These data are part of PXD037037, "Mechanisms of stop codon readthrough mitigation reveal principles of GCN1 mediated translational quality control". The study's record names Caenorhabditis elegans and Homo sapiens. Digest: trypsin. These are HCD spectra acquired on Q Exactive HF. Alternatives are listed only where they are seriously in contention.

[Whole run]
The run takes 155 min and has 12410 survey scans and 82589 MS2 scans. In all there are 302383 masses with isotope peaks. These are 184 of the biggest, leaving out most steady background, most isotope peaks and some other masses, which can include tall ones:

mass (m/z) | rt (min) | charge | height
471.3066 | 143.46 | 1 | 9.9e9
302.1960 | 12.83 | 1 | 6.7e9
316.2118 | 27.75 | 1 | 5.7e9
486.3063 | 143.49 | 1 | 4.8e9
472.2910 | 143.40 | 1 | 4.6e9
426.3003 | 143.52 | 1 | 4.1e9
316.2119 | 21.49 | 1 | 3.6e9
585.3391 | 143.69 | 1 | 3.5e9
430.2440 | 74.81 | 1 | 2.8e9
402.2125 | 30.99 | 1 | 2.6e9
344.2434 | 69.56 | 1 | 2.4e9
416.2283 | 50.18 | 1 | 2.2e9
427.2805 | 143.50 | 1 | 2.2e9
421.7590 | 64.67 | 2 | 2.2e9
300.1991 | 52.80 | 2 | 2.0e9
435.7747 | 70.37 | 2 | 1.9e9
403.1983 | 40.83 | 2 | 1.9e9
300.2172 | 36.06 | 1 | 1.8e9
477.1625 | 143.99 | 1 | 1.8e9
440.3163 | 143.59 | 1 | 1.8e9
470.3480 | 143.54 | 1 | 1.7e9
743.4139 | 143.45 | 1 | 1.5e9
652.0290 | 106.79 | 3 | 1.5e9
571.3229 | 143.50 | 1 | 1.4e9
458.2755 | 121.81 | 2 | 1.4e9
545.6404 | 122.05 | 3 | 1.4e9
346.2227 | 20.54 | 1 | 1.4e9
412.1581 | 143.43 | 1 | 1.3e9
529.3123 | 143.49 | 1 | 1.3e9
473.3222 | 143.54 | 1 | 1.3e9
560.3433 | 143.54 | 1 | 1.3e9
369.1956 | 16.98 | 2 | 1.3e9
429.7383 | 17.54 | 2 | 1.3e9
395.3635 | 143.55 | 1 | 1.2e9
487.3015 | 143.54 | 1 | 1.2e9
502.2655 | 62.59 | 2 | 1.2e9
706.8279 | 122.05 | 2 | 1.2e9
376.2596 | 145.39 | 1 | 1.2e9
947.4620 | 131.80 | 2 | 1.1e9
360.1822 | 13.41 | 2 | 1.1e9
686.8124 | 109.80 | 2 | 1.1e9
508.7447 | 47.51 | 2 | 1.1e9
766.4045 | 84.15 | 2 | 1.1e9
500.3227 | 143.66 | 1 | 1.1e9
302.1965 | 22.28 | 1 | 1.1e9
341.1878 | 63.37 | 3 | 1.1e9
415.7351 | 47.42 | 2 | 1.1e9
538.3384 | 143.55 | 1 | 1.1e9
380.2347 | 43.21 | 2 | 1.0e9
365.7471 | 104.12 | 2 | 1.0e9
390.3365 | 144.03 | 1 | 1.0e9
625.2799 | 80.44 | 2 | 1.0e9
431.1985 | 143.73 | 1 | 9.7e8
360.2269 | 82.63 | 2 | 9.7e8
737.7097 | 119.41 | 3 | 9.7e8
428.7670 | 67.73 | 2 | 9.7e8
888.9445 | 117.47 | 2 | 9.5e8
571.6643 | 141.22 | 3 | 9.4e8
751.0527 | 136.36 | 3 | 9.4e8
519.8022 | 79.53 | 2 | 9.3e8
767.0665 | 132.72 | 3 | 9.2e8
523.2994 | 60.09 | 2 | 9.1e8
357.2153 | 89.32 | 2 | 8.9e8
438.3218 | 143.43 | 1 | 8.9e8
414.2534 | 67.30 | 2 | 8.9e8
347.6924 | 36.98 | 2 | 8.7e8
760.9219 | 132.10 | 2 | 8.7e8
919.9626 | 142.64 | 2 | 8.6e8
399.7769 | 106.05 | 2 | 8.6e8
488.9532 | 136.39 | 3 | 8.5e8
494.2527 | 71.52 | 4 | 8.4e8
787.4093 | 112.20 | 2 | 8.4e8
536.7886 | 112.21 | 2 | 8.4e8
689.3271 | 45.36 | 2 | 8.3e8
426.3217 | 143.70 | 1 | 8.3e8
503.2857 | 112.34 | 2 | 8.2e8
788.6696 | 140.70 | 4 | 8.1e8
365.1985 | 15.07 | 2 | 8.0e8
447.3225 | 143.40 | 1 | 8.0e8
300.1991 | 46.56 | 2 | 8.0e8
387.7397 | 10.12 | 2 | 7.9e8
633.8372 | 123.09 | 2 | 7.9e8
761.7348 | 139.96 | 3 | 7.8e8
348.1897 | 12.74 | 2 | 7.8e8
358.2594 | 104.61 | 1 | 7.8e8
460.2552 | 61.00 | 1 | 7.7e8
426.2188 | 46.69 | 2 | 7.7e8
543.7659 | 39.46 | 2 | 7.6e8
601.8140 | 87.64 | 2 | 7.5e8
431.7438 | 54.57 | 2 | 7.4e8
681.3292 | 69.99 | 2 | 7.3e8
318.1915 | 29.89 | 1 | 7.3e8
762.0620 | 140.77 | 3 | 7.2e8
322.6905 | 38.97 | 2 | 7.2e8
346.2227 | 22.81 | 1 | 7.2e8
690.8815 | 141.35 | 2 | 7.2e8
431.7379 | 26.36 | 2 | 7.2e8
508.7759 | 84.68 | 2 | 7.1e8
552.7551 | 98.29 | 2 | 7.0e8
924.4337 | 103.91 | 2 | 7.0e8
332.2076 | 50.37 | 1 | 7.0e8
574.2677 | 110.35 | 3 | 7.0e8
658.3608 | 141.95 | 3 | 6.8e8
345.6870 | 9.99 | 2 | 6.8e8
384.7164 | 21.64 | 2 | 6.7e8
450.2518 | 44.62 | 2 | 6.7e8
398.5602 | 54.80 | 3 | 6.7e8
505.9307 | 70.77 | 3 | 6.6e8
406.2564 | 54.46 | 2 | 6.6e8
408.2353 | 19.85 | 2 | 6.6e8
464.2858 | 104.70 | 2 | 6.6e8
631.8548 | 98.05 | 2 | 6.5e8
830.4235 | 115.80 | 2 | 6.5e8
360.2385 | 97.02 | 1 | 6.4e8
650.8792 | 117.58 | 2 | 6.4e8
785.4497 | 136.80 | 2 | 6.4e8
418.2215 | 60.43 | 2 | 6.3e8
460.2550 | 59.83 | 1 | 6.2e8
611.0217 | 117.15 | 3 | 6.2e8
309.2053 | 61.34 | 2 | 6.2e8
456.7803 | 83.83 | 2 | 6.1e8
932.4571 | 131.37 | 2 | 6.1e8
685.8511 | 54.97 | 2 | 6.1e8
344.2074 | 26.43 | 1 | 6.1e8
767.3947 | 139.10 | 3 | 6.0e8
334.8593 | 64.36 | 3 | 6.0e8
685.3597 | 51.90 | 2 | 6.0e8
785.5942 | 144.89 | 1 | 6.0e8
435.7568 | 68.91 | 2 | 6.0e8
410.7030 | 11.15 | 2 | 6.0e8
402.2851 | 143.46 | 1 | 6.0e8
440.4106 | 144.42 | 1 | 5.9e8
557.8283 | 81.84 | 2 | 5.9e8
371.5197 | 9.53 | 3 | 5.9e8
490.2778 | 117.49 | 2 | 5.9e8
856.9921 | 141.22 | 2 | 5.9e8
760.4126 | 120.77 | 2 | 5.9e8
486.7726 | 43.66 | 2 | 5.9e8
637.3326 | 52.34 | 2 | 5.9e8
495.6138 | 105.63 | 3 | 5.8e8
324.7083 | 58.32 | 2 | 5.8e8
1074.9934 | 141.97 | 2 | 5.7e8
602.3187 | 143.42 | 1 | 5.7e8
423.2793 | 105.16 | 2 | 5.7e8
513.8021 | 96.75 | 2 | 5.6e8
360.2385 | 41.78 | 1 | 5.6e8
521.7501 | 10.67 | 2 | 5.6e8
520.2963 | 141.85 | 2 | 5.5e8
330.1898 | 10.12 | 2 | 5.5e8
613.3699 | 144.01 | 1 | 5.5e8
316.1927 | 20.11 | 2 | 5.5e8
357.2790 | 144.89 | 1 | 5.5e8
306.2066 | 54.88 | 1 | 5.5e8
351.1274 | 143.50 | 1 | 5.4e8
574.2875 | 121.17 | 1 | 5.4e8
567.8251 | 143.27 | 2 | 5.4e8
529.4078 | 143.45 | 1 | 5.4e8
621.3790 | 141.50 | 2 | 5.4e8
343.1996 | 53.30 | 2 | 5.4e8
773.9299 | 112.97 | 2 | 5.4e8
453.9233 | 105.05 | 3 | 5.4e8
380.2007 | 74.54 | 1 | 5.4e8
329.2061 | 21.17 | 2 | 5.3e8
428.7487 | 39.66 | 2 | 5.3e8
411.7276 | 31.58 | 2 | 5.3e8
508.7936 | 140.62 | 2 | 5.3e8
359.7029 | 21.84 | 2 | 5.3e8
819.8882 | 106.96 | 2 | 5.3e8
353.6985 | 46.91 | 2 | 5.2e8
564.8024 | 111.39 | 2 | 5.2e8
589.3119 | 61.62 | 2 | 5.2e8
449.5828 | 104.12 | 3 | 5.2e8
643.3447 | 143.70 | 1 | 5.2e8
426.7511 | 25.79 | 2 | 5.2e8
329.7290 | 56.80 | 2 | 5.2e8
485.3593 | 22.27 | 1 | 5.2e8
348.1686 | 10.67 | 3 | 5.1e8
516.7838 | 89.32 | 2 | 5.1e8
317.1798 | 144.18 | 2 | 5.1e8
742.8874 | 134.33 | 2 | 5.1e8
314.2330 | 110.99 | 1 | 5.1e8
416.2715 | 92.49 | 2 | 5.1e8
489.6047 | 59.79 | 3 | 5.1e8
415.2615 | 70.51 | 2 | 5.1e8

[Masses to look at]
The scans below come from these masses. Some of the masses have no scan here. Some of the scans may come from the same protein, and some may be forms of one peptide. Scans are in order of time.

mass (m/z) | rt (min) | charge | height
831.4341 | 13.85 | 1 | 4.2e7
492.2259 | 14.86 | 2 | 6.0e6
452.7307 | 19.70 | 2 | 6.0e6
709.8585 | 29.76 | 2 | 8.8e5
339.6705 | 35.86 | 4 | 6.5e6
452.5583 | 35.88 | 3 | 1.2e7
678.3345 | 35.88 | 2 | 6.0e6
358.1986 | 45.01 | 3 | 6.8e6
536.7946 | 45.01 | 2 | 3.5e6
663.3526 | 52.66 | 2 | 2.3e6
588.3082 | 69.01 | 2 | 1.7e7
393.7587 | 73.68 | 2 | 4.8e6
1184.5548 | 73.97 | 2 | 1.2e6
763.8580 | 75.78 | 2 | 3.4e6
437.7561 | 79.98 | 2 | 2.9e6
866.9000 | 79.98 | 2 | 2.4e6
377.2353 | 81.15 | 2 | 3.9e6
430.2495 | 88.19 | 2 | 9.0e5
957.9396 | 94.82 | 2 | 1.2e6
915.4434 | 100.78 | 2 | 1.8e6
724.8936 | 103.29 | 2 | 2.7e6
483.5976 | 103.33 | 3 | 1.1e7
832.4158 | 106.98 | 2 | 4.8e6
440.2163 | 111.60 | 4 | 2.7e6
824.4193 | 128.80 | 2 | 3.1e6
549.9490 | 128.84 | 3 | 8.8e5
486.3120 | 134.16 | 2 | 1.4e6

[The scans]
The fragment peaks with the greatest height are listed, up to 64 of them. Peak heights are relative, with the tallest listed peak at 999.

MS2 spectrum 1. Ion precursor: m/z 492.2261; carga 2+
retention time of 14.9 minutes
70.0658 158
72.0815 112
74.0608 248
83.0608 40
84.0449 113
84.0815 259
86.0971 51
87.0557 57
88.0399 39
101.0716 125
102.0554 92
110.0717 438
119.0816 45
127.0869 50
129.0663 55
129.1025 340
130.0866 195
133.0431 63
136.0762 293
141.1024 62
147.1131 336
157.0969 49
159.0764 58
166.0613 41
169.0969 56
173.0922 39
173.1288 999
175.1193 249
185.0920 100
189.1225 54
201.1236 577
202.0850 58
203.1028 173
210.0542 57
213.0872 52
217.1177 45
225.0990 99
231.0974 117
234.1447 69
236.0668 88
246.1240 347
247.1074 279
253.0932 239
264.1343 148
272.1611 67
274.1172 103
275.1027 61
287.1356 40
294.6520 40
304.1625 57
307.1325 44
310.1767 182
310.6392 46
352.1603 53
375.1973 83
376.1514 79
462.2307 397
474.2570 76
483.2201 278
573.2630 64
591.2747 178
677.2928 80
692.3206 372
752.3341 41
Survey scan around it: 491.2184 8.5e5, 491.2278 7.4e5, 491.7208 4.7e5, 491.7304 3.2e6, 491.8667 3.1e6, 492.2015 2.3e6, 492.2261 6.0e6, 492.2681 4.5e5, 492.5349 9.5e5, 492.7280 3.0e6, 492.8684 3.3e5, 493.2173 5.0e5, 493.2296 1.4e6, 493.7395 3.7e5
Annotation:
175.1193	y1
304.1625	y2
375.1973	y3
462.2307	y4
591.2747	y5
692.3206	y6
287.1356	y2-NH3
573.2630	y5-H2O
274.1172	b2-H2O
275.1027	b2-NH3
376.1514	b3-NH3
101.0716	a1
264.1343	a2
483.2201	precursor-H2O²⁺
74.0608	T immonium
84.0449	E-H2O immonium
102.0554	E immonium
136.0762	Y immonium
Rank 1: QYTESAER
Probability correct: 99%
Source protein: UDP-glucuronosyltransferase (ugt-26, H2KYQ0)

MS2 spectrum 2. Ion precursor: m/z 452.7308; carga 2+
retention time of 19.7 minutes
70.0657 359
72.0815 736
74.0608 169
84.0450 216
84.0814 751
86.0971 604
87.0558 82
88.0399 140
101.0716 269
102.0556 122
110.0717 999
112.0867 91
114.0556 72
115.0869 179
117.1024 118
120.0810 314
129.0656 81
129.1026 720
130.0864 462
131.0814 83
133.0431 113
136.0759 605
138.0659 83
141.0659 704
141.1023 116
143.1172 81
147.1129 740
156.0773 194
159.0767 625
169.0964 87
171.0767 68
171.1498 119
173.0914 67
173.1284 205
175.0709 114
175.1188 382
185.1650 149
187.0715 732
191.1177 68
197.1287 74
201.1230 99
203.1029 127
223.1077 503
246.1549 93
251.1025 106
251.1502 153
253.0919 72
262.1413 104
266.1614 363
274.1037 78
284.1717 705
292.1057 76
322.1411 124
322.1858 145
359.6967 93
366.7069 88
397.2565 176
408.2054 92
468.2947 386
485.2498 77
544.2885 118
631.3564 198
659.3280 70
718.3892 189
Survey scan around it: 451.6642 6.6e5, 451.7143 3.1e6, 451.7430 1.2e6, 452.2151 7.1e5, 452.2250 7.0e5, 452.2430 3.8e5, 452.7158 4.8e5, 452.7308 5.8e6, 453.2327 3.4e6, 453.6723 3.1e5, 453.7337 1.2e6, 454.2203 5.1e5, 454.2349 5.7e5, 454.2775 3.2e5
Annotation:
147.1129	y1
284.1717	y2
397.2565	y3
468.2947	y4
631.3564	y5
718.3892	y6
359.6967	y6²⁺
187.0715	b2
274.1037	b3
129.1026	y1-H2O
130.0864	y1-NH3
266.1614	y2-H2O
408.2054	y7-H2O²⁺
159.0767	a2
223.1077	internal SY-CO
251.1025	internal SY
251.1502	internal LH
322.1411	internal SYA
322.1858	internal ALH
485.2498	internal YALH
84.0814	K-NH3 immonium
86.0971	L/I immonium
88.0399	D immonium
110.0717	H immonium
136.0759	Y immonium
Rank 1: ADSYALHK
Probability correct: 99%
Source protein: 26S proteasome regulatory subunit 8 (rpt-6, Q9XTT9)

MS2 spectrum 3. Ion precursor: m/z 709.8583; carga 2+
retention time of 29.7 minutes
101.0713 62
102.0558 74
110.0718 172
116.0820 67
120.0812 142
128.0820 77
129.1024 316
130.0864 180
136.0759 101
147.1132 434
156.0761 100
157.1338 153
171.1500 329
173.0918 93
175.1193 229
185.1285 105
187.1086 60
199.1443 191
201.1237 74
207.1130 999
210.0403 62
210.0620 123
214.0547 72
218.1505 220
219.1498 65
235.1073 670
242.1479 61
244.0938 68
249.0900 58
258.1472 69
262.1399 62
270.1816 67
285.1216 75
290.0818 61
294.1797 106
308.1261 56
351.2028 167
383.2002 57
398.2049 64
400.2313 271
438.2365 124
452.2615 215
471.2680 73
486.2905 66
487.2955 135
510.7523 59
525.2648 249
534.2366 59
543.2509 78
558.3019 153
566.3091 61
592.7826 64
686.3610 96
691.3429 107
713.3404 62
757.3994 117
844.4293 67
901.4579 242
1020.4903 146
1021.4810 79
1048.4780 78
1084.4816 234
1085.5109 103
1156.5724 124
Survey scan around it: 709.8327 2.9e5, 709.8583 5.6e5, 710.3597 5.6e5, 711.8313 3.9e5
Annotation:
175.1193	y1
400.2313	y4
471.2680	y5
558.3019	y6
686.3610	y7
757.3994	y8
844.4293	y9
901.4579	y10
1048.4780	y11
199.1443	b2
270.1816	b3
383.2002	y4-NH3
1156.5724	y13-CH4SO
171.1500	a2
101.0713	Q immonium
Rank 1: VVATM[+15.9949]GSAQSAPGAR
Probability correct: 99%
Source protein: BZIP domain-containing protein (nosr-1, Q8I4E8)

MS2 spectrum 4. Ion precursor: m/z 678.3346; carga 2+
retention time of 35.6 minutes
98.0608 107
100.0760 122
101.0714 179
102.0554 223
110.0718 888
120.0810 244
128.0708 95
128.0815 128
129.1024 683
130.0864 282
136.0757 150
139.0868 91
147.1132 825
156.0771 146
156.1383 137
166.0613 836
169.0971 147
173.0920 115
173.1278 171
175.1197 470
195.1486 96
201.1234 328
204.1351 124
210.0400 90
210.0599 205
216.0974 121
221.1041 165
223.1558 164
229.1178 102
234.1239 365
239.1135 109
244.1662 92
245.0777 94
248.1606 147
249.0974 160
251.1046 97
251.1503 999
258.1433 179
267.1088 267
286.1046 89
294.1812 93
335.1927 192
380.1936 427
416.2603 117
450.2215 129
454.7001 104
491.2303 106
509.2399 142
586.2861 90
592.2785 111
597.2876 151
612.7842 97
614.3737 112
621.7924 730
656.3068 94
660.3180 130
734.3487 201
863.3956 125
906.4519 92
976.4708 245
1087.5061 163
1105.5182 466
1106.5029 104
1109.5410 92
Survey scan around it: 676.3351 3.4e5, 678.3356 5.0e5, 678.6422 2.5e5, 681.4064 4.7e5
Annotation:
147.1132	y1
248.1606	y2
335.1927	y3
450.2215	y4
597.2876	y5
734.3487	y6
863.3956	y7
976.4708	y8
1105.5182	y9
621.7924	y10²⁺
251.1503	b2
380.1936	b3
906.4519	b7
129.1024	y1-H2O
130.0864	y1-NH3
1087.5061	y9-H2O
612.7842	y10-H2O²⁺
223.1558	a2
239.1135	internal HE-CO
249.0974	internal HE-H2O
267.1088	internal HE
509.2399	internal HEIE
102.0554	E immonium
110.0718	H immonium
120.0810	F immonium
Rank 1: IHEIEHFDSTK
Probability correct: 99%
Source protein: Thymosin beta (tth-1, O17389)

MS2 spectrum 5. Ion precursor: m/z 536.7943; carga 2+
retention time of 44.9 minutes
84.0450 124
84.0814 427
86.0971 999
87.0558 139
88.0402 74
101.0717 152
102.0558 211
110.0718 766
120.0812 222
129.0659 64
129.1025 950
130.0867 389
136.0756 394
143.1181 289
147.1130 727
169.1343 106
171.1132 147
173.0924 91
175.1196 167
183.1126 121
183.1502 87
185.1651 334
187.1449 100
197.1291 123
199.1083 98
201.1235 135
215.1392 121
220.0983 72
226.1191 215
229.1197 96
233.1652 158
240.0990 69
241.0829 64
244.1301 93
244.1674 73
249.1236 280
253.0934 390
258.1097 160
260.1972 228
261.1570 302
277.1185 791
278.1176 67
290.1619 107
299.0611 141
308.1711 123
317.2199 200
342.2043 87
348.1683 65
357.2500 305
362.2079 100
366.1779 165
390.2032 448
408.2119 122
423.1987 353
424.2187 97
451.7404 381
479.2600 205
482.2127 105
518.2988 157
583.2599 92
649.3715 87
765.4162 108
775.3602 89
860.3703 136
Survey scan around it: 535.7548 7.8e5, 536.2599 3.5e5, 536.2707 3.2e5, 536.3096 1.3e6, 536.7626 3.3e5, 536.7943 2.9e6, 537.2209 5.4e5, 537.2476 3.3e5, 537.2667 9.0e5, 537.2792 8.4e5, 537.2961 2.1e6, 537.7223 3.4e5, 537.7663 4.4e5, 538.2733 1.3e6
Annotation:
147.1130	y1
261.1570	y2
424.2187	y3
765.4162	y6
451.7404	y7²⁺
171.1132	b2
308.1711	b3
423.1987	b4
649.3715	b6
129.1025	y1-H2O
130.0867	y1-NH3
244.1301	y2-NH3
290.1619	b3-H2O
143.1181	a2
342.2043	internal DIL
366.1779	internal HDI
479.2600	internal HDIL
84.0814	K-NH3 immonium
86.0971	L/I immonium
87.0558	N immonium
88.0402	D immonium
110.0718	H immonium
136.0756	Y immonium
Rank 1: AVHDILYNK
Probability correct: 99%
Source protein: UDP-glucuronosyltransferase (ugt-26, H2KYQ0)

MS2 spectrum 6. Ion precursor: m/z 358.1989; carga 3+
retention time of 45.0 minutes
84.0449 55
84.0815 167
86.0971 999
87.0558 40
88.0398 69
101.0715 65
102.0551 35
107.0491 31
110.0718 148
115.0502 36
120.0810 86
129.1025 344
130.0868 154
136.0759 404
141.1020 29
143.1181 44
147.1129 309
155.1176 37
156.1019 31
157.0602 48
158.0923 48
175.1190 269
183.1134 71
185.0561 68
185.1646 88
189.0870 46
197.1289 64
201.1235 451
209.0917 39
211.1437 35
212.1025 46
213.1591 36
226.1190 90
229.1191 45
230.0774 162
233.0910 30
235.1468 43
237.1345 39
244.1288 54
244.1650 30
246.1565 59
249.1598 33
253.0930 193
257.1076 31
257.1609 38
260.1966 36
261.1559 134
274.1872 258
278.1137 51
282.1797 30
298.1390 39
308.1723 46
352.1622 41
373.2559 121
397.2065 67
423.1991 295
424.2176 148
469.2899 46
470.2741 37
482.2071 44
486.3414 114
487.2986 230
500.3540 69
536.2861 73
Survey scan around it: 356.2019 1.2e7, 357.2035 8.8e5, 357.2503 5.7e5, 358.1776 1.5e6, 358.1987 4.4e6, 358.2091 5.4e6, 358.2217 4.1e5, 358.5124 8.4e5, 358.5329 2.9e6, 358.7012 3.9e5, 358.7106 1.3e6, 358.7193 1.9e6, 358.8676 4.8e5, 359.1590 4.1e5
The same neutral mass as scan 5, at another charge and at about the same time. Recurring here: scan 5's b3, b4, y1, y2 and y3.
Annotation:
147.1129	y1
261.1559	y2
424.2176	y3
308.1723	b3
423.1991	b4
212.1025	b4²⁺
536.2861	b5
129.1025	y1-H2O
130.0868	y1-NH3
244.1288	y2-NH3
143.1181	a2
201.1235	internal DI-CO
229.1191	internal DI
237.1345	internal VH
253.0930	internal HD
278.1137	internal YN
352.1622	internal VHD
84.0815	K-NH3 immonium
86.0971	L/I immonium
87.0558	N immonium
88.0398	D immonium
110.0718	H immonium
136.0759	Y immonium
Rank 1: AVHDILYNK
Probability correct: 99%
Source protein: UDP-glucuronosyltransferase (ugt-26, H2KYQ0)

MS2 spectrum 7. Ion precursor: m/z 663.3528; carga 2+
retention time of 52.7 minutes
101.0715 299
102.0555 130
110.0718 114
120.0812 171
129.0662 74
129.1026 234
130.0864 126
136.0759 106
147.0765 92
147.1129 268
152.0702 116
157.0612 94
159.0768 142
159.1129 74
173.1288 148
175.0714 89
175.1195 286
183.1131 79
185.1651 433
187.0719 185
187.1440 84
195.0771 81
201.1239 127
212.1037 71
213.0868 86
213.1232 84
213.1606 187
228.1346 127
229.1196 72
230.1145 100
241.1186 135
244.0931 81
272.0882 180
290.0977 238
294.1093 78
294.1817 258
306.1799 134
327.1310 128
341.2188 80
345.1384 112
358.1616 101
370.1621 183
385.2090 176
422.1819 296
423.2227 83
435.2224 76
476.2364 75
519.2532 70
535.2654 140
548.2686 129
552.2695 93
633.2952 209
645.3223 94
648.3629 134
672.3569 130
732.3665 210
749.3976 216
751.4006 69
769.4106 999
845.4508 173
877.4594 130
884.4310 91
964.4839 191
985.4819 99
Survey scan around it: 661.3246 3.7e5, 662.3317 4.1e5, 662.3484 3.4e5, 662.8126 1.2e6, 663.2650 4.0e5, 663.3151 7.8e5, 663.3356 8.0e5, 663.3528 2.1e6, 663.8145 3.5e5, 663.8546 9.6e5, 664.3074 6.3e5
Annotation:
147.1129	y1
476.2364	y4
672.3569	y6
769.4106	y7
385.2090	y7²⁺
884.4310	y8
985.4819	y9
213.1606	b2
341.2188	b3
751.4006	b7
129.1026	y1-H2O
130.0864	y1-NH3
201.1239	y2-NH3
548.2686	y10-H2O²⁺
185.1651	a2
294.1817	internal PPV
327.1310	internal QTD-H2O
345.1384	internal QTD
358.1616	internal VEE
423.2227	internal PPVE
552.2695	internal PPVEE
101.0715	Q immonium
102.0555	E immonium
Rank 1: IVQTDPPVEEAK
Probability correct: 99%
Source protein: Germline survival defective-1 (gls-1, Q8I4M5)

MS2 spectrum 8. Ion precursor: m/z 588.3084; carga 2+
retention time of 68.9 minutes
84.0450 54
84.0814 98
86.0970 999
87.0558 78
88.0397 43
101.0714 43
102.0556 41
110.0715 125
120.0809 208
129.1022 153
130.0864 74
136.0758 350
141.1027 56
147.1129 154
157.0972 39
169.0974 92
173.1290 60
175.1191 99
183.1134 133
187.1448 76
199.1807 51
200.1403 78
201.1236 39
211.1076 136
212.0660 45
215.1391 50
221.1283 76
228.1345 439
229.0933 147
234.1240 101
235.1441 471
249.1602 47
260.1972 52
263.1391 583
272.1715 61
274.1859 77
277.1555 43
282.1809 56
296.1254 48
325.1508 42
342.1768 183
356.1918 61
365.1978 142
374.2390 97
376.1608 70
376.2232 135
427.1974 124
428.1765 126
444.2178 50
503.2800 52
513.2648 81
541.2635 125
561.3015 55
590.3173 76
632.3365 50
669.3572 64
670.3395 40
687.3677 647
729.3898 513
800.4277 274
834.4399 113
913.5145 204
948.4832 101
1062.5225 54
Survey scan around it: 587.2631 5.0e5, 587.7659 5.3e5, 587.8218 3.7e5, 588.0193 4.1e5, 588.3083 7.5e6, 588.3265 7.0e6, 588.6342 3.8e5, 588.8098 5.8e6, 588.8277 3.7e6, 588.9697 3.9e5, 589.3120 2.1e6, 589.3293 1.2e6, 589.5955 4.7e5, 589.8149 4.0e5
Annotation:
147.1129	y1
260.1972	y2
374.2390	y3
503.2800	y4
590.3173	y5
687.3677	y6
834.4399	y7
948.4832	y8
1062.5225	y9
228.1345	b2
342.1768	b3
129.1022	y1-H2O
130.0864	y1-NH3
669.3572	y6-H2O
670.3395	y6-NH3
211.1076	b2-NH3
325.1508	b3-NH3
200.1403	a2
376.1608	internal NNF
428.1765	internal PSEN
541.2635	internal PSENL
84.0450	E-H2O immonium
84.0814	K-NH3 immonium
86.0970	L/I immonium
87.0558	N immonium
102.0556	E immonium
120.0809	F immonium
Rank 1: INNFPSENLK
Probability correct: 99%
Source protein: Thymosin beta (tth-1, O17389)
Looks chimeric with: VYIAPATGEVR, 2+, precursor 588.33. Ions: y1 175.1191, b2 263.1391, y2 274.1859, b3 376.2232, y5 561.3015, y6 632.3365, y7 729.3898, y8 800.4277, y9 913.5145

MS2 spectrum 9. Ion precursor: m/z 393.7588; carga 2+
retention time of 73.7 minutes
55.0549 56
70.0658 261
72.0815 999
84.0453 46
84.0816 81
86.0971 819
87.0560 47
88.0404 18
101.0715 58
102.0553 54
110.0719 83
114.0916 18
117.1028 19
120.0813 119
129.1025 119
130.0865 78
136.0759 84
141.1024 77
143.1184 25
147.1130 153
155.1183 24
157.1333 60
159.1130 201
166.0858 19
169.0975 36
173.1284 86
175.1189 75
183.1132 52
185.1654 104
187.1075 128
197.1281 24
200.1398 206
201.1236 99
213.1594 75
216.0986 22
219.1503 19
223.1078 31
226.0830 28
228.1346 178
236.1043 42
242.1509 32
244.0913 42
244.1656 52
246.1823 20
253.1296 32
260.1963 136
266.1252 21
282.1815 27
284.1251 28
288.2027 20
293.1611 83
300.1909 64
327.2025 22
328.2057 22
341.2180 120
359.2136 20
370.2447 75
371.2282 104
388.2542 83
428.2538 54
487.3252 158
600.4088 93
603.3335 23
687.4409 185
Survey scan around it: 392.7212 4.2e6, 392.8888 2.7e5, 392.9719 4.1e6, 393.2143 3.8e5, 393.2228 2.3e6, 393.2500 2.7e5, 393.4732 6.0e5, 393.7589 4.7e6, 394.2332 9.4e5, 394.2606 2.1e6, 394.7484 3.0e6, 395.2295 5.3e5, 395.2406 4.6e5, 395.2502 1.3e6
Annotation:
147.1130	y1
260.1963	y2
388.2542	y3
487.3252	y4
244.1656	y4²⁺
600.4088	y5
687.4409	y6
187.1075	b2
300.1909	b3
129.1025	y1-H2O
130.0865	y1-NH3
370.2447	y3-H2O
371.2282	y3-NH3
169.0975	b2-H2O
282.1815	b3-H2O
159.1130	a2
173.1284	internal SI-CO
183.1132	internal SI-H2O
185.1654	internal IV-CO
200.1398	internal VQ-CO
201.1236	internal SI
213.1594	internal IV
228.1346	internal VQ
242.1509	internal QL
341.2180	internal IVQ
428.2538	internal SIVQ
72.0815	V immonium
84.0453	Q-NH3 immonium
84.0816	K-NH3 immonium
86.0971	L/I immonium
101.0715	Q immonium
Rank 1: VSIVQLK
Probability correct: 99%
Source protein: WD_REPEATS_REGION domain-containing protein (swan-1, Q93758)

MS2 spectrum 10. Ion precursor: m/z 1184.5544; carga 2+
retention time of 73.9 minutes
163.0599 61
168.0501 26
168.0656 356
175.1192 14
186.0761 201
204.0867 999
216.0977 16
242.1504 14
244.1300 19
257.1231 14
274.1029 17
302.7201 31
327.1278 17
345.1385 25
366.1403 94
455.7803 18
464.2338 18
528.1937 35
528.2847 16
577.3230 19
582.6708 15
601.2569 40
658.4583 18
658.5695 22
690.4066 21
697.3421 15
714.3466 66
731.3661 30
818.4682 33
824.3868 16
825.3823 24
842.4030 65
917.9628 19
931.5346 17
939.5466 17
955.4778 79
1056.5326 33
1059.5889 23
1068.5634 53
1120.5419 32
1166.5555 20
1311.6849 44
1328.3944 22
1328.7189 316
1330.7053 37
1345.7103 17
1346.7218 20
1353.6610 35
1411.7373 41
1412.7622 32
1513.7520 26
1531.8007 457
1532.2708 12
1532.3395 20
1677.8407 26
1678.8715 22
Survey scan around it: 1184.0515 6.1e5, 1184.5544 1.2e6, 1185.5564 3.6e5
Annotation:
274.1029	b3
345.1385	b4
601.2569	b6
714.3466	b7
842.4030	b8
955.4778	b9
1068.5634	b10
244.1300	y2-NH3
327.1278	b4-H2O
824.3868	b8-H2O
825.3823	b8-NH3
168.0656	oxonium HexNAc-2H2O
186.0761	oxonium HexNAc-H2O
204.0867	oxonium HexNAc
366.1403	oxonium HexHexNAc
528.1937	oxonium Hex2HexNAc
1328.7189	Y0
1531.8007	Y1
1677.8407	Y1+Fuc
242.1504	internal QL
257.1231	internal QQ
Rank 1: ADSAQQLQILN[+1038.3751]K selected as M+1
Probability correct: 90%
Source protein: Nose resistant to fluoxetine protein 5 (nrf-5, Q93796)

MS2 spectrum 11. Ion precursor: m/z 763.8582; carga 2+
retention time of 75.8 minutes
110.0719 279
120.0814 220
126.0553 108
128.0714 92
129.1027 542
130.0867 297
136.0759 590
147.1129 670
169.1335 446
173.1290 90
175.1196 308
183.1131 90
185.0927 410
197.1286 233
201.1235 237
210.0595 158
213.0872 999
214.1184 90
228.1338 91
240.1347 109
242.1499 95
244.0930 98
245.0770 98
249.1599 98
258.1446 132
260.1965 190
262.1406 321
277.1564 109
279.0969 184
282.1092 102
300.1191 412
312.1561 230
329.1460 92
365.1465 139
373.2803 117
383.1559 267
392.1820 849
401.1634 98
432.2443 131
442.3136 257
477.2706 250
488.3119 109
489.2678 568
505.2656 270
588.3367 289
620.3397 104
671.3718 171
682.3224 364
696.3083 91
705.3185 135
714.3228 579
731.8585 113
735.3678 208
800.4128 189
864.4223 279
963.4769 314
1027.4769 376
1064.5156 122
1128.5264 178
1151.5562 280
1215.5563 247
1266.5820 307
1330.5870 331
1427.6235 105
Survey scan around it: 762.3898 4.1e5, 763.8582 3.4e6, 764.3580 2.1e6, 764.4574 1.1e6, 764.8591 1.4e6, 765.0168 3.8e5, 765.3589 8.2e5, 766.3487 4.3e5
Annotation:
147.1129	y1
262.1406	y2
432.2443	y4
489.2678	y5
588.3367	y6
735.3678	y7
864.4223	y8
1027.4769	y9
1128.5264	y10
1215.5563	y11
1330.5870	y12
714.3228	y13²⁺
197.1286	b2
312.1561	b3
129.1027	y1-H2O
130.0867	y1-NH3
671.3718	y7-CH4SO
800.4128	y8-CH4SO
963.4769	y9-CH4SO
1151.5562	y11-CH4SO
1266.5820	y12-CH4SO
682.3224	y13-CH4SO²⁺
705.3185	y13-H2O²⁺
169.1335	a2
731.8585	precursor-CH4SO²⁺
214.1184	internal VGG
228.1338	internal GGL
282.1092	internal PDS-H2O
300.1191	internal PDS
136.0759	Y immonium
Rank 1: VPDSTYEM[+15.9949]VGGLDK
Probability correct: 99%
Source protein: 26S proteasome regulatory subunit 8 (rpt-6, Q9XTT9)

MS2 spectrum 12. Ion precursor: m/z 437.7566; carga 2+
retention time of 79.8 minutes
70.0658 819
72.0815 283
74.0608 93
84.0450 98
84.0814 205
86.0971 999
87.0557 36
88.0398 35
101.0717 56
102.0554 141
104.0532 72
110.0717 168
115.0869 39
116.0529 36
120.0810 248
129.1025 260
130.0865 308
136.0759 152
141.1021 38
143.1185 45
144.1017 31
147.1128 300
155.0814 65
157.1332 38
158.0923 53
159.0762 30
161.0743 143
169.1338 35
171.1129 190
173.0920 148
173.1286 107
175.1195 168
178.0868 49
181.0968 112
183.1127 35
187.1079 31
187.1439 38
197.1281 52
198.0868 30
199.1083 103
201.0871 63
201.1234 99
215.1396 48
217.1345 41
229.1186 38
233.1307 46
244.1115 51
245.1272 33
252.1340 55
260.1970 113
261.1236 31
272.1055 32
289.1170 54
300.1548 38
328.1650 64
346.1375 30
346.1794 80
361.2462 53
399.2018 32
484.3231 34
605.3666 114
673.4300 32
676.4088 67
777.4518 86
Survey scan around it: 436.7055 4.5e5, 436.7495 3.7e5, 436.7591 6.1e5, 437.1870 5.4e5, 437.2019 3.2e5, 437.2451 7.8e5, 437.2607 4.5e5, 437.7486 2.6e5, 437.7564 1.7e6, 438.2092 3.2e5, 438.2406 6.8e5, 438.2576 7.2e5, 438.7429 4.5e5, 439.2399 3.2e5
Annotation:
147.1128	y1
260.1970	y2
361.2462	y3
605.3666	y5
676.4088	y6
777.4518	y7
199.1083	b2
129.1025	y1-H2O
130.0865	y1-NH3
181.0968	b2-H2O
252.1340	b3-H2O
171.1129	a2
155.0814	internal TA-H2O
173.0920	internal TA
187.1439	internal TL-CO
197.1281	internal TL-H2O
215.1396	internal TL
217.1345	internal PF-CO
245.1272	internal PF
328.1650	internal PFT-H2O
346.1794	internal PFT
70.0658	P immonium
74.0608	T immonium
84.0814	K-NH3 immonium
86.0971	L/I immonium
120.0810	F immonium
Rank 1: PTAPFTLK
Probability correct: 99%
Source protein: WD_REPEATS_REGION domain-containing protein (swan-1, Q93758)

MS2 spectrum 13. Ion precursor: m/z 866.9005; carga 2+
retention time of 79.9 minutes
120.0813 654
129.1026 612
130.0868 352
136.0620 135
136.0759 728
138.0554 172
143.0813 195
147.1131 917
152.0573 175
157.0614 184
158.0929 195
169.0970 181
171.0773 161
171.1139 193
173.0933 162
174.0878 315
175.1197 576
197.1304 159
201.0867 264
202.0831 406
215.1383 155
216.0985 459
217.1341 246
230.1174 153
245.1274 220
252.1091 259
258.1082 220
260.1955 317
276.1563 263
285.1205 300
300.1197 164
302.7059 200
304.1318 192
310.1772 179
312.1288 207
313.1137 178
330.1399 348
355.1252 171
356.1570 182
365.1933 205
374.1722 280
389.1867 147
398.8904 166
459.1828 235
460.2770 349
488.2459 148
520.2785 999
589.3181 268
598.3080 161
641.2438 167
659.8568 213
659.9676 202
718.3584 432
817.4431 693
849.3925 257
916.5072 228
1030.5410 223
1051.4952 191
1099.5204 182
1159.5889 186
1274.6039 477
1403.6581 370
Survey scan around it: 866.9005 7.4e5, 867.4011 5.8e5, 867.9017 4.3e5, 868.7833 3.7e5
Annotation:
147.1131	y1
260.1955	y2
460.2770	y4
589.3181	y5
718.3584	y6
817.4431	y7
916.5072	y8
1030.5410	y9
1159.5889	y10
1274.6039	y11
1403.6581	y12
202.0831	b2
330.1399	b3
459.1828	b4
129.1026	y1-H2O
130.0868	y1-NH3
312.1288	b3-H2O
313.1137	b3-NH3
174.0878	a2
Rank 1: NSQEDENVVEEAELK
Probability correct: 99%
Source protein: Presenilin sel-12 (sel-12, P52166)

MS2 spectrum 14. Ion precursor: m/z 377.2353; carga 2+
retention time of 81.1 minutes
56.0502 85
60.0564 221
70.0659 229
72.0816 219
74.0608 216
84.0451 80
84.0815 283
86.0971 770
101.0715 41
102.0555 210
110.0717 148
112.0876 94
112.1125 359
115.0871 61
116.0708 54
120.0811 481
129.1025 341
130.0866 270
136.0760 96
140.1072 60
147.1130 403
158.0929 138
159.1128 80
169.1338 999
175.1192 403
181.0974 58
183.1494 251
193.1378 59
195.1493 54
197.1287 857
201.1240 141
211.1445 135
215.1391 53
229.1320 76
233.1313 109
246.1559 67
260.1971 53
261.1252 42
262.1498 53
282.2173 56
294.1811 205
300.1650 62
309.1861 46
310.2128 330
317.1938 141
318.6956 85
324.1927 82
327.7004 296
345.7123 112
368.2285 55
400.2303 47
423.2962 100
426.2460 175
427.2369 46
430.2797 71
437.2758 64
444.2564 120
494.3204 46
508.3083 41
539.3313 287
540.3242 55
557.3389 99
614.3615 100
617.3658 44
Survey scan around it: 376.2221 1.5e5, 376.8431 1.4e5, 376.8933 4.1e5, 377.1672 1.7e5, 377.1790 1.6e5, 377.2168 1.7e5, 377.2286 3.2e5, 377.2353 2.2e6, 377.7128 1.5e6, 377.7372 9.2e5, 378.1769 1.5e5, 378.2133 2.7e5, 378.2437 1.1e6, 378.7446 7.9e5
Annotation:
175.1192	y1
262.1498	y2
557.3389	y5
327.7004	y6²⁺
197.1287	b2
294.1811	b3
158.0929	y1-NH3
539.3313	y5-H2O
318.6956	y6-H2O²⁺
169.1338	a2
368.2285	precursor-H2O²⁺
70.0659	P immonium
72.0816	V immonium
112.0876	R-NH3 immonium
Rank 1: VPPVVSR
Probability correct: 50%
Source protein: Ig-like domain-containing protein (rig-5, C6KRM7), if the peptide is right

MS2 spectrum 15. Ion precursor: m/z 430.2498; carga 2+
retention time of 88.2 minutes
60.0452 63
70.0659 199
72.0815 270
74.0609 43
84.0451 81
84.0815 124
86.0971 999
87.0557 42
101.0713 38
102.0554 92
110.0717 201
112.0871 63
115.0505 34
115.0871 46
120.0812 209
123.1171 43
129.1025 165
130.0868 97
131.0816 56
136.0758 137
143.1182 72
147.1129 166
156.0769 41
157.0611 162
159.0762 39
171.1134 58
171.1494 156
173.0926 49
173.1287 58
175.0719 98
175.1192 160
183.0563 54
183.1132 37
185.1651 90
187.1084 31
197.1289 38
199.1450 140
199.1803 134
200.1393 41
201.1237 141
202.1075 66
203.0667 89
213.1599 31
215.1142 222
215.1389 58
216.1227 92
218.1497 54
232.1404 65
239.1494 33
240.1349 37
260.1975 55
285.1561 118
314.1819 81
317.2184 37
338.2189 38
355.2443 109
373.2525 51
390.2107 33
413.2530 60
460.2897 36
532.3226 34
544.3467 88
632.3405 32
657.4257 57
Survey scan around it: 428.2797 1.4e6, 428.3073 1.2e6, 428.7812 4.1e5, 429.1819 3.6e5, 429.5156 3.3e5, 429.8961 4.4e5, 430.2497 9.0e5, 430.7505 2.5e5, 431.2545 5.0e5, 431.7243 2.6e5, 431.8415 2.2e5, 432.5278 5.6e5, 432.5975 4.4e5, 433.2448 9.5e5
Annotation:
147.1129	y1
260.1975	y2
544.3467	y5
657.4257	y6
203.0667	b2
129.1025	y1-H2O
130.0868	y1-NH3
60.0452	a1
175.0719	a2
285.1561	internal LGN
84.0815	K-NH3 immonium
86.0971	L/I immonium
87.0557	N immonium
Rank 1: SDLGNLLK
Probability correct: 95%
Source protein: UDP-N-acetylglucosamine--peptide N-acetylglucosaminyltransferase (ogt-1, O18158) (or a close relative)

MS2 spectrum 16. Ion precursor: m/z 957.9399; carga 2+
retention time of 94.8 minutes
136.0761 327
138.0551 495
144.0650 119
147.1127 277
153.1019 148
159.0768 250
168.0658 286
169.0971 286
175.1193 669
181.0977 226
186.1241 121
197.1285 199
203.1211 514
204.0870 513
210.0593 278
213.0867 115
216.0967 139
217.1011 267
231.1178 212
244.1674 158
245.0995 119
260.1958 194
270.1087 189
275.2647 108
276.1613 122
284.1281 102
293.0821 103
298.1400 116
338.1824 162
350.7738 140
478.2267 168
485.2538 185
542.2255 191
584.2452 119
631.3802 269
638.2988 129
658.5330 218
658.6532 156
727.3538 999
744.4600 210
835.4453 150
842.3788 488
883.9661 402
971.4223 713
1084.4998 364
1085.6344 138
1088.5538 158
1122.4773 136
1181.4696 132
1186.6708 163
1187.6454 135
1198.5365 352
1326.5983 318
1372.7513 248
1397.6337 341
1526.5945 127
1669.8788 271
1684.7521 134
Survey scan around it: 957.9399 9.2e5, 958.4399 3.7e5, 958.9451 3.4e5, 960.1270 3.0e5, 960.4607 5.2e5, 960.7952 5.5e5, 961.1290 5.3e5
Annotation:
175.1193	y1
338.1824	y2
485.2538	y3
727.3538	y6
842.3788	y7
971.4223	y8
1084.4998	y9
1198.5365	y10
1326.5983	y11
1397.6337	y12
1684.7521	y15
231.1178	b2
203.1211	a2
159.0768	internal GT
136.0761	Y immonium
Rank 1: MVGTEAQNIEN[+0.9840]GNAFYR
Probability correct: 99%
Source protein: Globin-like protein (glb-1, P30627)

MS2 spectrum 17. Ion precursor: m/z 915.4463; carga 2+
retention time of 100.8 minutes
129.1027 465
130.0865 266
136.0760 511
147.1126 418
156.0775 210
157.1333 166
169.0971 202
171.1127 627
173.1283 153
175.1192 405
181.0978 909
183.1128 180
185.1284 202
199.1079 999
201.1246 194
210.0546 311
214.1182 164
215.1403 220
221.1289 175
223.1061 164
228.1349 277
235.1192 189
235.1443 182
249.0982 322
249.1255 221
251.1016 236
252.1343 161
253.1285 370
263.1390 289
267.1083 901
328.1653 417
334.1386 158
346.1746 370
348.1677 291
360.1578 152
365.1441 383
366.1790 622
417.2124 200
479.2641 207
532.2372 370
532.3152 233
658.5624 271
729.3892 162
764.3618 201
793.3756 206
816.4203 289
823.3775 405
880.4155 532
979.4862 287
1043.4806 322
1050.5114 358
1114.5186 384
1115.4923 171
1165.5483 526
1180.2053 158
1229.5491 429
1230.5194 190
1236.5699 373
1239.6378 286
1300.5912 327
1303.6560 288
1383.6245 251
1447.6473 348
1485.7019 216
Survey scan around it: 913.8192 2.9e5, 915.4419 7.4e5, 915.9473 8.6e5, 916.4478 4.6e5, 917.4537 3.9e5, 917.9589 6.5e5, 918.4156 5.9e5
Annotation:
147.1126	y1
532.3152	y5
880.4155	y8
1043.4806	y9
1114.5186	y10
1229.5491	y11
1300.5912	y12
1447.6473	y13
823.3775	y15²⁺
185.1284	b2
129.1027	y1-H2O
130.0865	y1-NH3
729.3892	y7-CH4SO
816.4203	y8-CH4SO
979.4862	y9-CH4SO
1165.5483	y11-CH4SO
157.1333	a2
328.1653	internal PTF-H2O
334.1386	internal FAD
346.1746	internal PTF
365.1441	internal YSN
417.2124	internal APTF
532.2372	internal PTFAD
136.0760	Y immonium
Rank 1: IAPTFADAYSNM[+15.9949]GNTLK
Probability correct: 99%
Source protein: UDP-N-acetylglucosamine--peptide N-acetylglucosaminyltransferase (ogt-1, O18158)

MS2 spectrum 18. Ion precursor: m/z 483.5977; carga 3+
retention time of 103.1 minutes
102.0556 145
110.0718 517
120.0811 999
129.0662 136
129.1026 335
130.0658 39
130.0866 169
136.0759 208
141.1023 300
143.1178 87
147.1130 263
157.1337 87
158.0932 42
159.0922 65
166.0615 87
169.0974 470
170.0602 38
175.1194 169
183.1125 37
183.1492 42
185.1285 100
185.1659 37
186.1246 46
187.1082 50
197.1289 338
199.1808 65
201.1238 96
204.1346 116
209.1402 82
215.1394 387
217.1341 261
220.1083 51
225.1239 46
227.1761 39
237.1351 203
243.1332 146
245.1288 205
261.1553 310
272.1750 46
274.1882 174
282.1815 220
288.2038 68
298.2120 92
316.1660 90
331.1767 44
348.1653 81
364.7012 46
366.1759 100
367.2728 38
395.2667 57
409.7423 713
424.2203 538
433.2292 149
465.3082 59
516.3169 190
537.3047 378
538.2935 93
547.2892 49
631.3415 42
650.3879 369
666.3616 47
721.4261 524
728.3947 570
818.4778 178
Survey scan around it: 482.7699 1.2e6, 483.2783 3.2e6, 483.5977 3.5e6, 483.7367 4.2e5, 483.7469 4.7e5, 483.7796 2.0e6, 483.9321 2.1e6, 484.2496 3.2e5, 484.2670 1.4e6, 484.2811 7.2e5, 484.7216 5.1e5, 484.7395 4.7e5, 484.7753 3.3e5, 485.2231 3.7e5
Annotation:
175.1194	y1
274.1882	y2
516.3169	y4
631.3415	y5
728.3947	y6
364.7012	y6²⁺
433.2292	y7²⁺
547.2892	y9²⁺
243.1332	b2
158.0932	y1-NH3
225.1239	b2-H2O
102.0556	a1
215.1394	a2
348.1653	internal EVH-H2O
366.1759	internal EVH
110.0718	H immonium
Rank 1: EILEVHPDIEVR
Probability correct: 99%
Source protein: Putative steroid dehydrogenase 1 (stdh-1, Q17703)

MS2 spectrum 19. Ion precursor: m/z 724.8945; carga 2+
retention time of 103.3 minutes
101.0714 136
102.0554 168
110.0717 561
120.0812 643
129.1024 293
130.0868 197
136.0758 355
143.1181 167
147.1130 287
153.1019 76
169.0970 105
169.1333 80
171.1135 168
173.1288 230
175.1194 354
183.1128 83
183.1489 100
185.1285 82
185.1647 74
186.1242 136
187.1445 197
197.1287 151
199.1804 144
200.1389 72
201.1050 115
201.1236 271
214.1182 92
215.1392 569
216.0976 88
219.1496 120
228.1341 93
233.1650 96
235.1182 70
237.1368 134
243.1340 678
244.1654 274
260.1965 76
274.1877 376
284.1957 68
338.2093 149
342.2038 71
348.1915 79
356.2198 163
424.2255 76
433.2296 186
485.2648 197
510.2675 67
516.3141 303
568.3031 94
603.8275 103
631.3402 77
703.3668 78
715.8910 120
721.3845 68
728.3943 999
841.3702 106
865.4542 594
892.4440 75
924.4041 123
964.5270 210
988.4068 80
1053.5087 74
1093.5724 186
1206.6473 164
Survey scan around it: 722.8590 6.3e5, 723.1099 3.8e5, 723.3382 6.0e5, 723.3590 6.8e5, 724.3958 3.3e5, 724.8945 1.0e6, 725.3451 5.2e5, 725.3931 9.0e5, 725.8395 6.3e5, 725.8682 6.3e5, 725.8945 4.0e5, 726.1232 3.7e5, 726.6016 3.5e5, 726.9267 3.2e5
The same neutral mass as scan 18, at another charge and at about the same time. Shared peaks include that scan's b2, y1, y2, y4, y5, y6 and y7²⁺.
Annotation:
175.1194	y1
274.1877	y2
516.3141	y4
631.3402	y5
728.3943	y6
865.4542	y7
433.2296	y7²⁺
964.5270	y8
1093.5724	y9
1206.6473	y10
603.8275	y10²⁺
243.1340	b2
356.2198	b3
485.2648	b4
721.3845	b6
424.2255	y7-H2O²⁺
338.2093	b3-H2O
102.0554	a1
215.1392	a2
715.8910	precursor-H2O²⁺
235.1182	internal HP
237.1368	internal VH
342.2038	internal LEV
110.0717	H immonium
Rank 1: EILEVHPDIEVR
Probability correct: 99%
Source protein: Putative steroid dehydrogenase 1 (stdh-1, Q17703)

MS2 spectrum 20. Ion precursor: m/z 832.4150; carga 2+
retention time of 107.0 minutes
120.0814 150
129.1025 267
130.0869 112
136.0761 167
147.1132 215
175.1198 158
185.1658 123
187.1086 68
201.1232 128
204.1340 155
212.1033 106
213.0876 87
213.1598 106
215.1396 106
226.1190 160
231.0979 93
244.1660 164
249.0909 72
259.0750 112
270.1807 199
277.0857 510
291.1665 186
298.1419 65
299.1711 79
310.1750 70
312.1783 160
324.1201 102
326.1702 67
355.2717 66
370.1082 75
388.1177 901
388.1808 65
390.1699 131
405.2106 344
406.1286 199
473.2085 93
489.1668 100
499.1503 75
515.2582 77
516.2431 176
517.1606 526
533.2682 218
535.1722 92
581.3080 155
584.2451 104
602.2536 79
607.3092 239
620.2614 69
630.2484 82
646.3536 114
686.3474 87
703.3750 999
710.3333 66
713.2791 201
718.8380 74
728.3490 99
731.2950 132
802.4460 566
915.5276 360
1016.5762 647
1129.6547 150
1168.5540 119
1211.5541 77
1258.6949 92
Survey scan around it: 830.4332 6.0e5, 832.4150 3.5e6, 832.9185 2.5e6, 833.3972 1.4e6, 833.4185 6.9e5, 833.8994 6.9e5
Annotation:
147.1132	y1
204.1340	y2
291.1665	y3
405.2106	y4
533.2682	y5
646.3536	y6
703.3750	y7
802.4460	y8
915.5276	y9
1016.5762	y10
1129.6547	y11
1258.6949	y12
406.1286	b3
535.1722	b4
129.1025	y1-H2O
130.0869	y1-NH3
187.1086	y2-NH3
388.1808	y4-NH3
515.2582	y5-H2O
516.2431	y5-NH3
686.3474	y7-NH3
388.1177	b3-H2O
517.1606	b4-H2O
630.2484	b5-H2O
731.2950	b6-H2O
231.0979	a2
185.1658	internal LV-CO
213.1598	internal LV
215.1396	internal LT
249.0909	internal EM[+15.9949]-CO
259.0750	internal EM[+15.9949]-H2O
270.1807	internal LVG
277.0857	internal EM[+15.9949]
299.1711	internal GLQ
390.1699	internal M[+15.9949]EL
Rank 1: EEM[+15.9949]ELTLVGLQNSGK
Probability correct: 95%
Source protein: ADP-ribosylation factor-like protein 8B (arl-8, G5EDC6)

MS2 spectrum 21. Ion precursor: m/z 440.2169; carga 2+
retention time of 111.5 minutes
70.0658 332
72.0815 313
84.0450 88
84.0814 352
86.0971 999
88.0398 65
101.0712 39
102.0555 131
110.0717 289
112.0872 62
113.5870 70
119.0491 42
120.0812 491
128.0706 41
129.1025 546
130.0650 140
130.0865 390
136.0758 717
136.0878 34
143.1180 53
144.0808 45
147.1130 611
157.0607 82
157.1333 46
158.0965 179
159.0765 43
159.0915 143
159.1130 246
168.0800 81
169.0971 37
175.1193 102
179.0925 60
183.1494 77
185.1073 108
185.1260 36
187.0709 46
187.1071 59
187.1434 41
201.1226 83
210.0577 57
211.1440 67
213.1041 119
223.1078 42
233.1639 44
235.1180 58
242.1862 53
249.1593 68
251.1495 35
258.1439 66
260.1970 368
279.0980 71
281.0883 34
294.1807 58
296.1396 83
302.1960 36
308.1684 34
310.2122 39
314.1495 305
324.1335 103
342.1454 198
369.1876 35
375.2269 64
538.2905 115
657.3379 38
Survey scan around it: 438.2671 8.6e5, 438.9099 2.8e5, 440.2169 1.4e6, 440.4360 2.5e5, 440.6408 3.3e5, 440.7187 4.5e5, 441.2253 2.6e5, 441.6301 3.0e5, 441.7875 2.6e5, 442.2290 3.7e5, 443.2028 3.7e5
Annotation: no ion series assigned
Rank 1: unassigned

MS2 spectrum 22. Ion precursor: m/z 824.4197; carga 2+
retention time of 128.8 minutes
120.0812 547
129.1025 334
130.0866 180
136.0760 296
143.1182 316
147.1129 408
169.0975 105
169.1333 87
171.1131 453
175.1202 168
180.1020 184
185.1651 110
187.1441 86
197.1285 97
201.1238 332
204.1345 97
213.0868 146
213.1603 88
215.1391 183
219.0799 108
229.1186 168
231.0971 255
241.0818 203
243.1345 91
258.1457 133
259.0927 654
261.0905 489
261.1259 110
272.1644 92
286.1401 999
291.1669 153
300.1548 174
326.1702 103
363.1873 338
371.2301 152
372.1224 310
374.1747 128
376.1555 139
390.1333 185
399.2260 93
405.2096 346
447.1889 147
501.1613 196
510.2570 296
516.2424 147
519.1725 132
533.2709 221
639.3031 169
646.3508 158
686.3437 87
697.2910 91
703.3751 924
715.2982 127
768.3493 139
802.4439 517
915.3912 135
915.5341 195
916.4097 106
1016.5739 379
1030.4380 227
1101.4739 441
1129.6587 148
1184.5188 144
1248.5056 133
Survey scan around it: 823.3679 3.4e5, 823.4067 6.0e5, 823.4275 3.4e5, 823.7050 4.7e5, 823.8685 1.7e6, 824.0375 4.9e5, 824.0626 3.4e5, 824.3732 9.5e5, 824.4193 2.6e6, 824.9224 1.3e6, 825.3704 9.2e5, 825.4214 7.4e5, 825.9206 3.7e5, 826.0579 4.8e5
Relative to scan 20, this peptide measures about 15.99 Da lighter. Shared peaks include that scan's y4, y5, y6, y7, y8, y9, y10 and y11. Shifted by that mass: scan 20's b3 to 390.1333, b4 to 519.1725.
Annotation:
147.1129	y1
204.1345	y2
291.1669	y3
405.2096	y4
533.2709	y5
646.3508	y6
703.3751	y7
802.4439	y8
915.5341	y9
1016.5739	y10
1129.6587	y11
259.0927	b2
390.1333	b3
519.1725	b4
129.1025	y1-H2O
130.0866	y1-NH3
516.2424	y5-NH3
686.3437	y7-NH3
241.0818	b2-H2O
372.1224	b3-H2O
501.1613	b4-H2O
715.2982	b6-H2O
231.0971	a2
185.1651	internal LV-CO
187.1441	internal LT-CO
197.1285	internal LT-H2O
213.1603	internal LV
215.1391	internal LT
243.1345	internal EL
261.0905	internal EM
371.2301	internal TLVG
374.1747	internal MEL
Rank 1: EEMELTLVGLQNSGK
Probability correct: 99%
Source protein: ADP-ribosylation factor-like protein 8B (arl-8, G5EDC6)
Looks chimeric with: VADLM[+15.9949]ADFEEFSEK, 2+, precursor 823.87. Ions: b2 171.1131, b3 286.1401, y3 363.1873, b4 399.2260, y4 510.2570, y5 639.3031, y8 1030.4380, y9 1101.4739, y10 1248.5056

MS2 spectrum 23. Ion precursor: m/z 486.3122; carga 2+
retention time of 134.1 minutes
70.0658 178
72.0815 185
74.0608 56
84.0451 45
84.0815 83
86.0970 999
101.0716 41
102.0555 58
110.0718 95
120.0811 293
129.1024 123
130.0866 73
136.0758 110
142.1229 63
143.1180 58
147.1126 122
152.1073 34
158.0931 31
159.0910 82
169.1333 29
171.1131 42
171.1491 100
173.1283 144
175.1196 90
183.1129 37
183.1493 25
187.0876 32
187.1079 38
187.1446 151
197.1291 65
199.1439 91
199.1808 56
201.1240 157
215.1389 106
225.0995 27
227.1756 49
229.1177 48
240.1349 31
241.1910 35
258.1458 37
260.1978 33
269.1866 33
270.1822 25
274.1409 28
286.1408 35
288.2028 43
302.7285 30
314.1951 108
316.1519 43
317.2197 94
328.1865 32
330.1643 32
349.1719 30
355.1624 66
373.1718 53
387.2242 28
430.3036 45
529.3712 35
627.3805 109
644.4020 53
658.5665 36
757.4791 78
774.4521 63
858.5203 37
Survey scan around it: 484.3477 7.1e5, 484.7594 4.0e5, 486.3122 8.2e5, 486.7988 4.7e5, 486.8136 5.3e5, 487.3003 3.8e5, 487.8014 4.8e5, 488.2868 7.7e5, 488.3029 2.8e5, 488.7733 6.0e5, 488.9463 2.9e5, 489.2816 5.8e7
Annotation:
147.1126	y1
260.1978	y2
317.2197	y3
430.3036	y4
529.3712	y5
644.4020	y6
757.4791	y7
858.5203	y8
215.1389	b2
129.1024	y1-H2O
130.0866	y1-NH3
627.3805	y6-NH3
314.1951	y6-NH3²⁺
197.1291	b2-H2O
187.1446	a2
143.1180	internal IG-CO
171.1131	internal IG
201.1240	internal LD-CO
229.1177	internal LD
270.1822	internal VIG
328.1865	internal LDV
330.1643	internal TLD
72.0815	V immonium
74.0608	T immonium
84.0815	K-NH3 immonium
86.0970	L/I immonium
Rank 1: LTLDVIGLK
Probability correct: 99%
Source protein: Cation-transporting ATPase catp-5 (catp-5, Q21286)

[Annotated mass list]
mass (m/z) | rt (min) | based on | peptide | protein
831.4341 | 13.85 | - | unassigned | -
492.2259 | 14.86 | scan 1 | QYTESAER | ugt-26
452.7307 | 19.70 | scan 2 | ADSYALHK | rpt-6
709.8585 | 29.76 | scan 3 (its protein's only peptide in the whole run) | VVATM[+15.9949]GSAQSAPGAR | nosr-1 (rests on one peptide)
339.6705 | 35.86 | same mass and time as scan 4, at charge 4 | IHEIEHFDSTK | tth-1
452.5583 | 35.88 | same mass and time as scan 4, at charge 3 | IHEIEHFDSTK | tth-1
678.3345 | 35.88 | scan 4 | IHEIEHFDSTK | tth-1
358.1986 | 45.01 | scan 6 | AVHDILYNK | ugt-26
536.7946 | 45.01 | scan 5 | AVHDILYNK | ugt-26
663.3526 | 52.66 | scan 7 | IVQTDPPVEEAK | gls-1
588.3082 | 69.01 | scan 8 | INNFPSENLK | tth-1
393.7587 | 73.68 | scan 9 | VSIVQLK | swan-1
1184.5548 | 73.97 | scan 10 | ADSAQQLQILN[+1038.3751]K selected as M+1 | nrf-5
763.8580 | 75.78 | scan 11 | VPDSTYEM[+15.9949]VGGLDK | rpt-6
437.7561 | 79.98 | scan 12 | PTAPFTLK | swan-1
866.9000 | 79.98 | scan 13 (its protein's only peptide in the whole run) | NSQEDENVVEEAELK | sel-12 (rests on one peptide)
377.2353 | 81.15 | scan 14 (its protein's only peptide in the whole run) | VPPVVSR (uncertain) | rig-5, if the peptide is right (rests on one peptide)
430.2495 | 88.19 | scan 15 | SDLGNLLK | ogt-1 (or a close relative)
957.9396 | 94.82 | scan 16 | MVGTEAQNIEN[+0.9840]GNAFYR | glb-1
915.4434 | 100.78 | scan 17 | IAPTFADAYSNM[+15.9949]GNTLK | ogt-1
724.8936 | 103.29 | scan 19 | EILEVHPDIEVR | stdh-1
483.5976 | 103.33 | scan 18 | EILEVHPDIEVR | stdh-1
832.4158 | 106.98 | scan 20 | EEM[+15.9949]ELTLVGLQNSGK | arl-8
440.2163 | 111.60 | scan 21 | unassigned | -
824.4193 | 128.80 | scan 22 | EEMELTLVGLQNSGK | arl-8
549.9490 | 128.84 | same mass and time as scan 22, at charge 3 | EEMELTLVGLQNSGK | arl-8
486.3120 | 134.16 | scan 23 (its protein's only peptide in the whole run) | LTLDVIGLK | catp-5 (rests on one peptide)

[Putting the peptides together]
- Scans 1, 5 and 6: 2 peptides of UDP-glucuronosyltransferase (ugt-26, H2KYQ0). These scans cover residues 433-449 of its 529 residues.
- Scans 2 and 11: 2 peptides of 26S proteasome regulatory subunit 8 (rpt-6, Q9XTT9). These scans cover residues 128-135 and 153-166 of its 416 residues.
- Scans 4 and 8: 2 peptides of Thymosin beta (tth-1, O17389). These scans cover residues 51-61 and 92-101 of its 151 residues.
- Scans 9 and 12: 2 peptides of WD_REPEATS_REGION domain-containing protein (swan-1, Q93758). These scans cover residues 92-98 and 206-213 of its 388 residues.
- Scans 15 and 17: 2 peptides of UDP-N-acetylglucosamine--peptide N-acetylglucosaminyltransferase (ogt-1, O18158). These scans cover residues 265-272 and 494-510 of its 1151 residues. 1 of the peptides could also come from a close relative.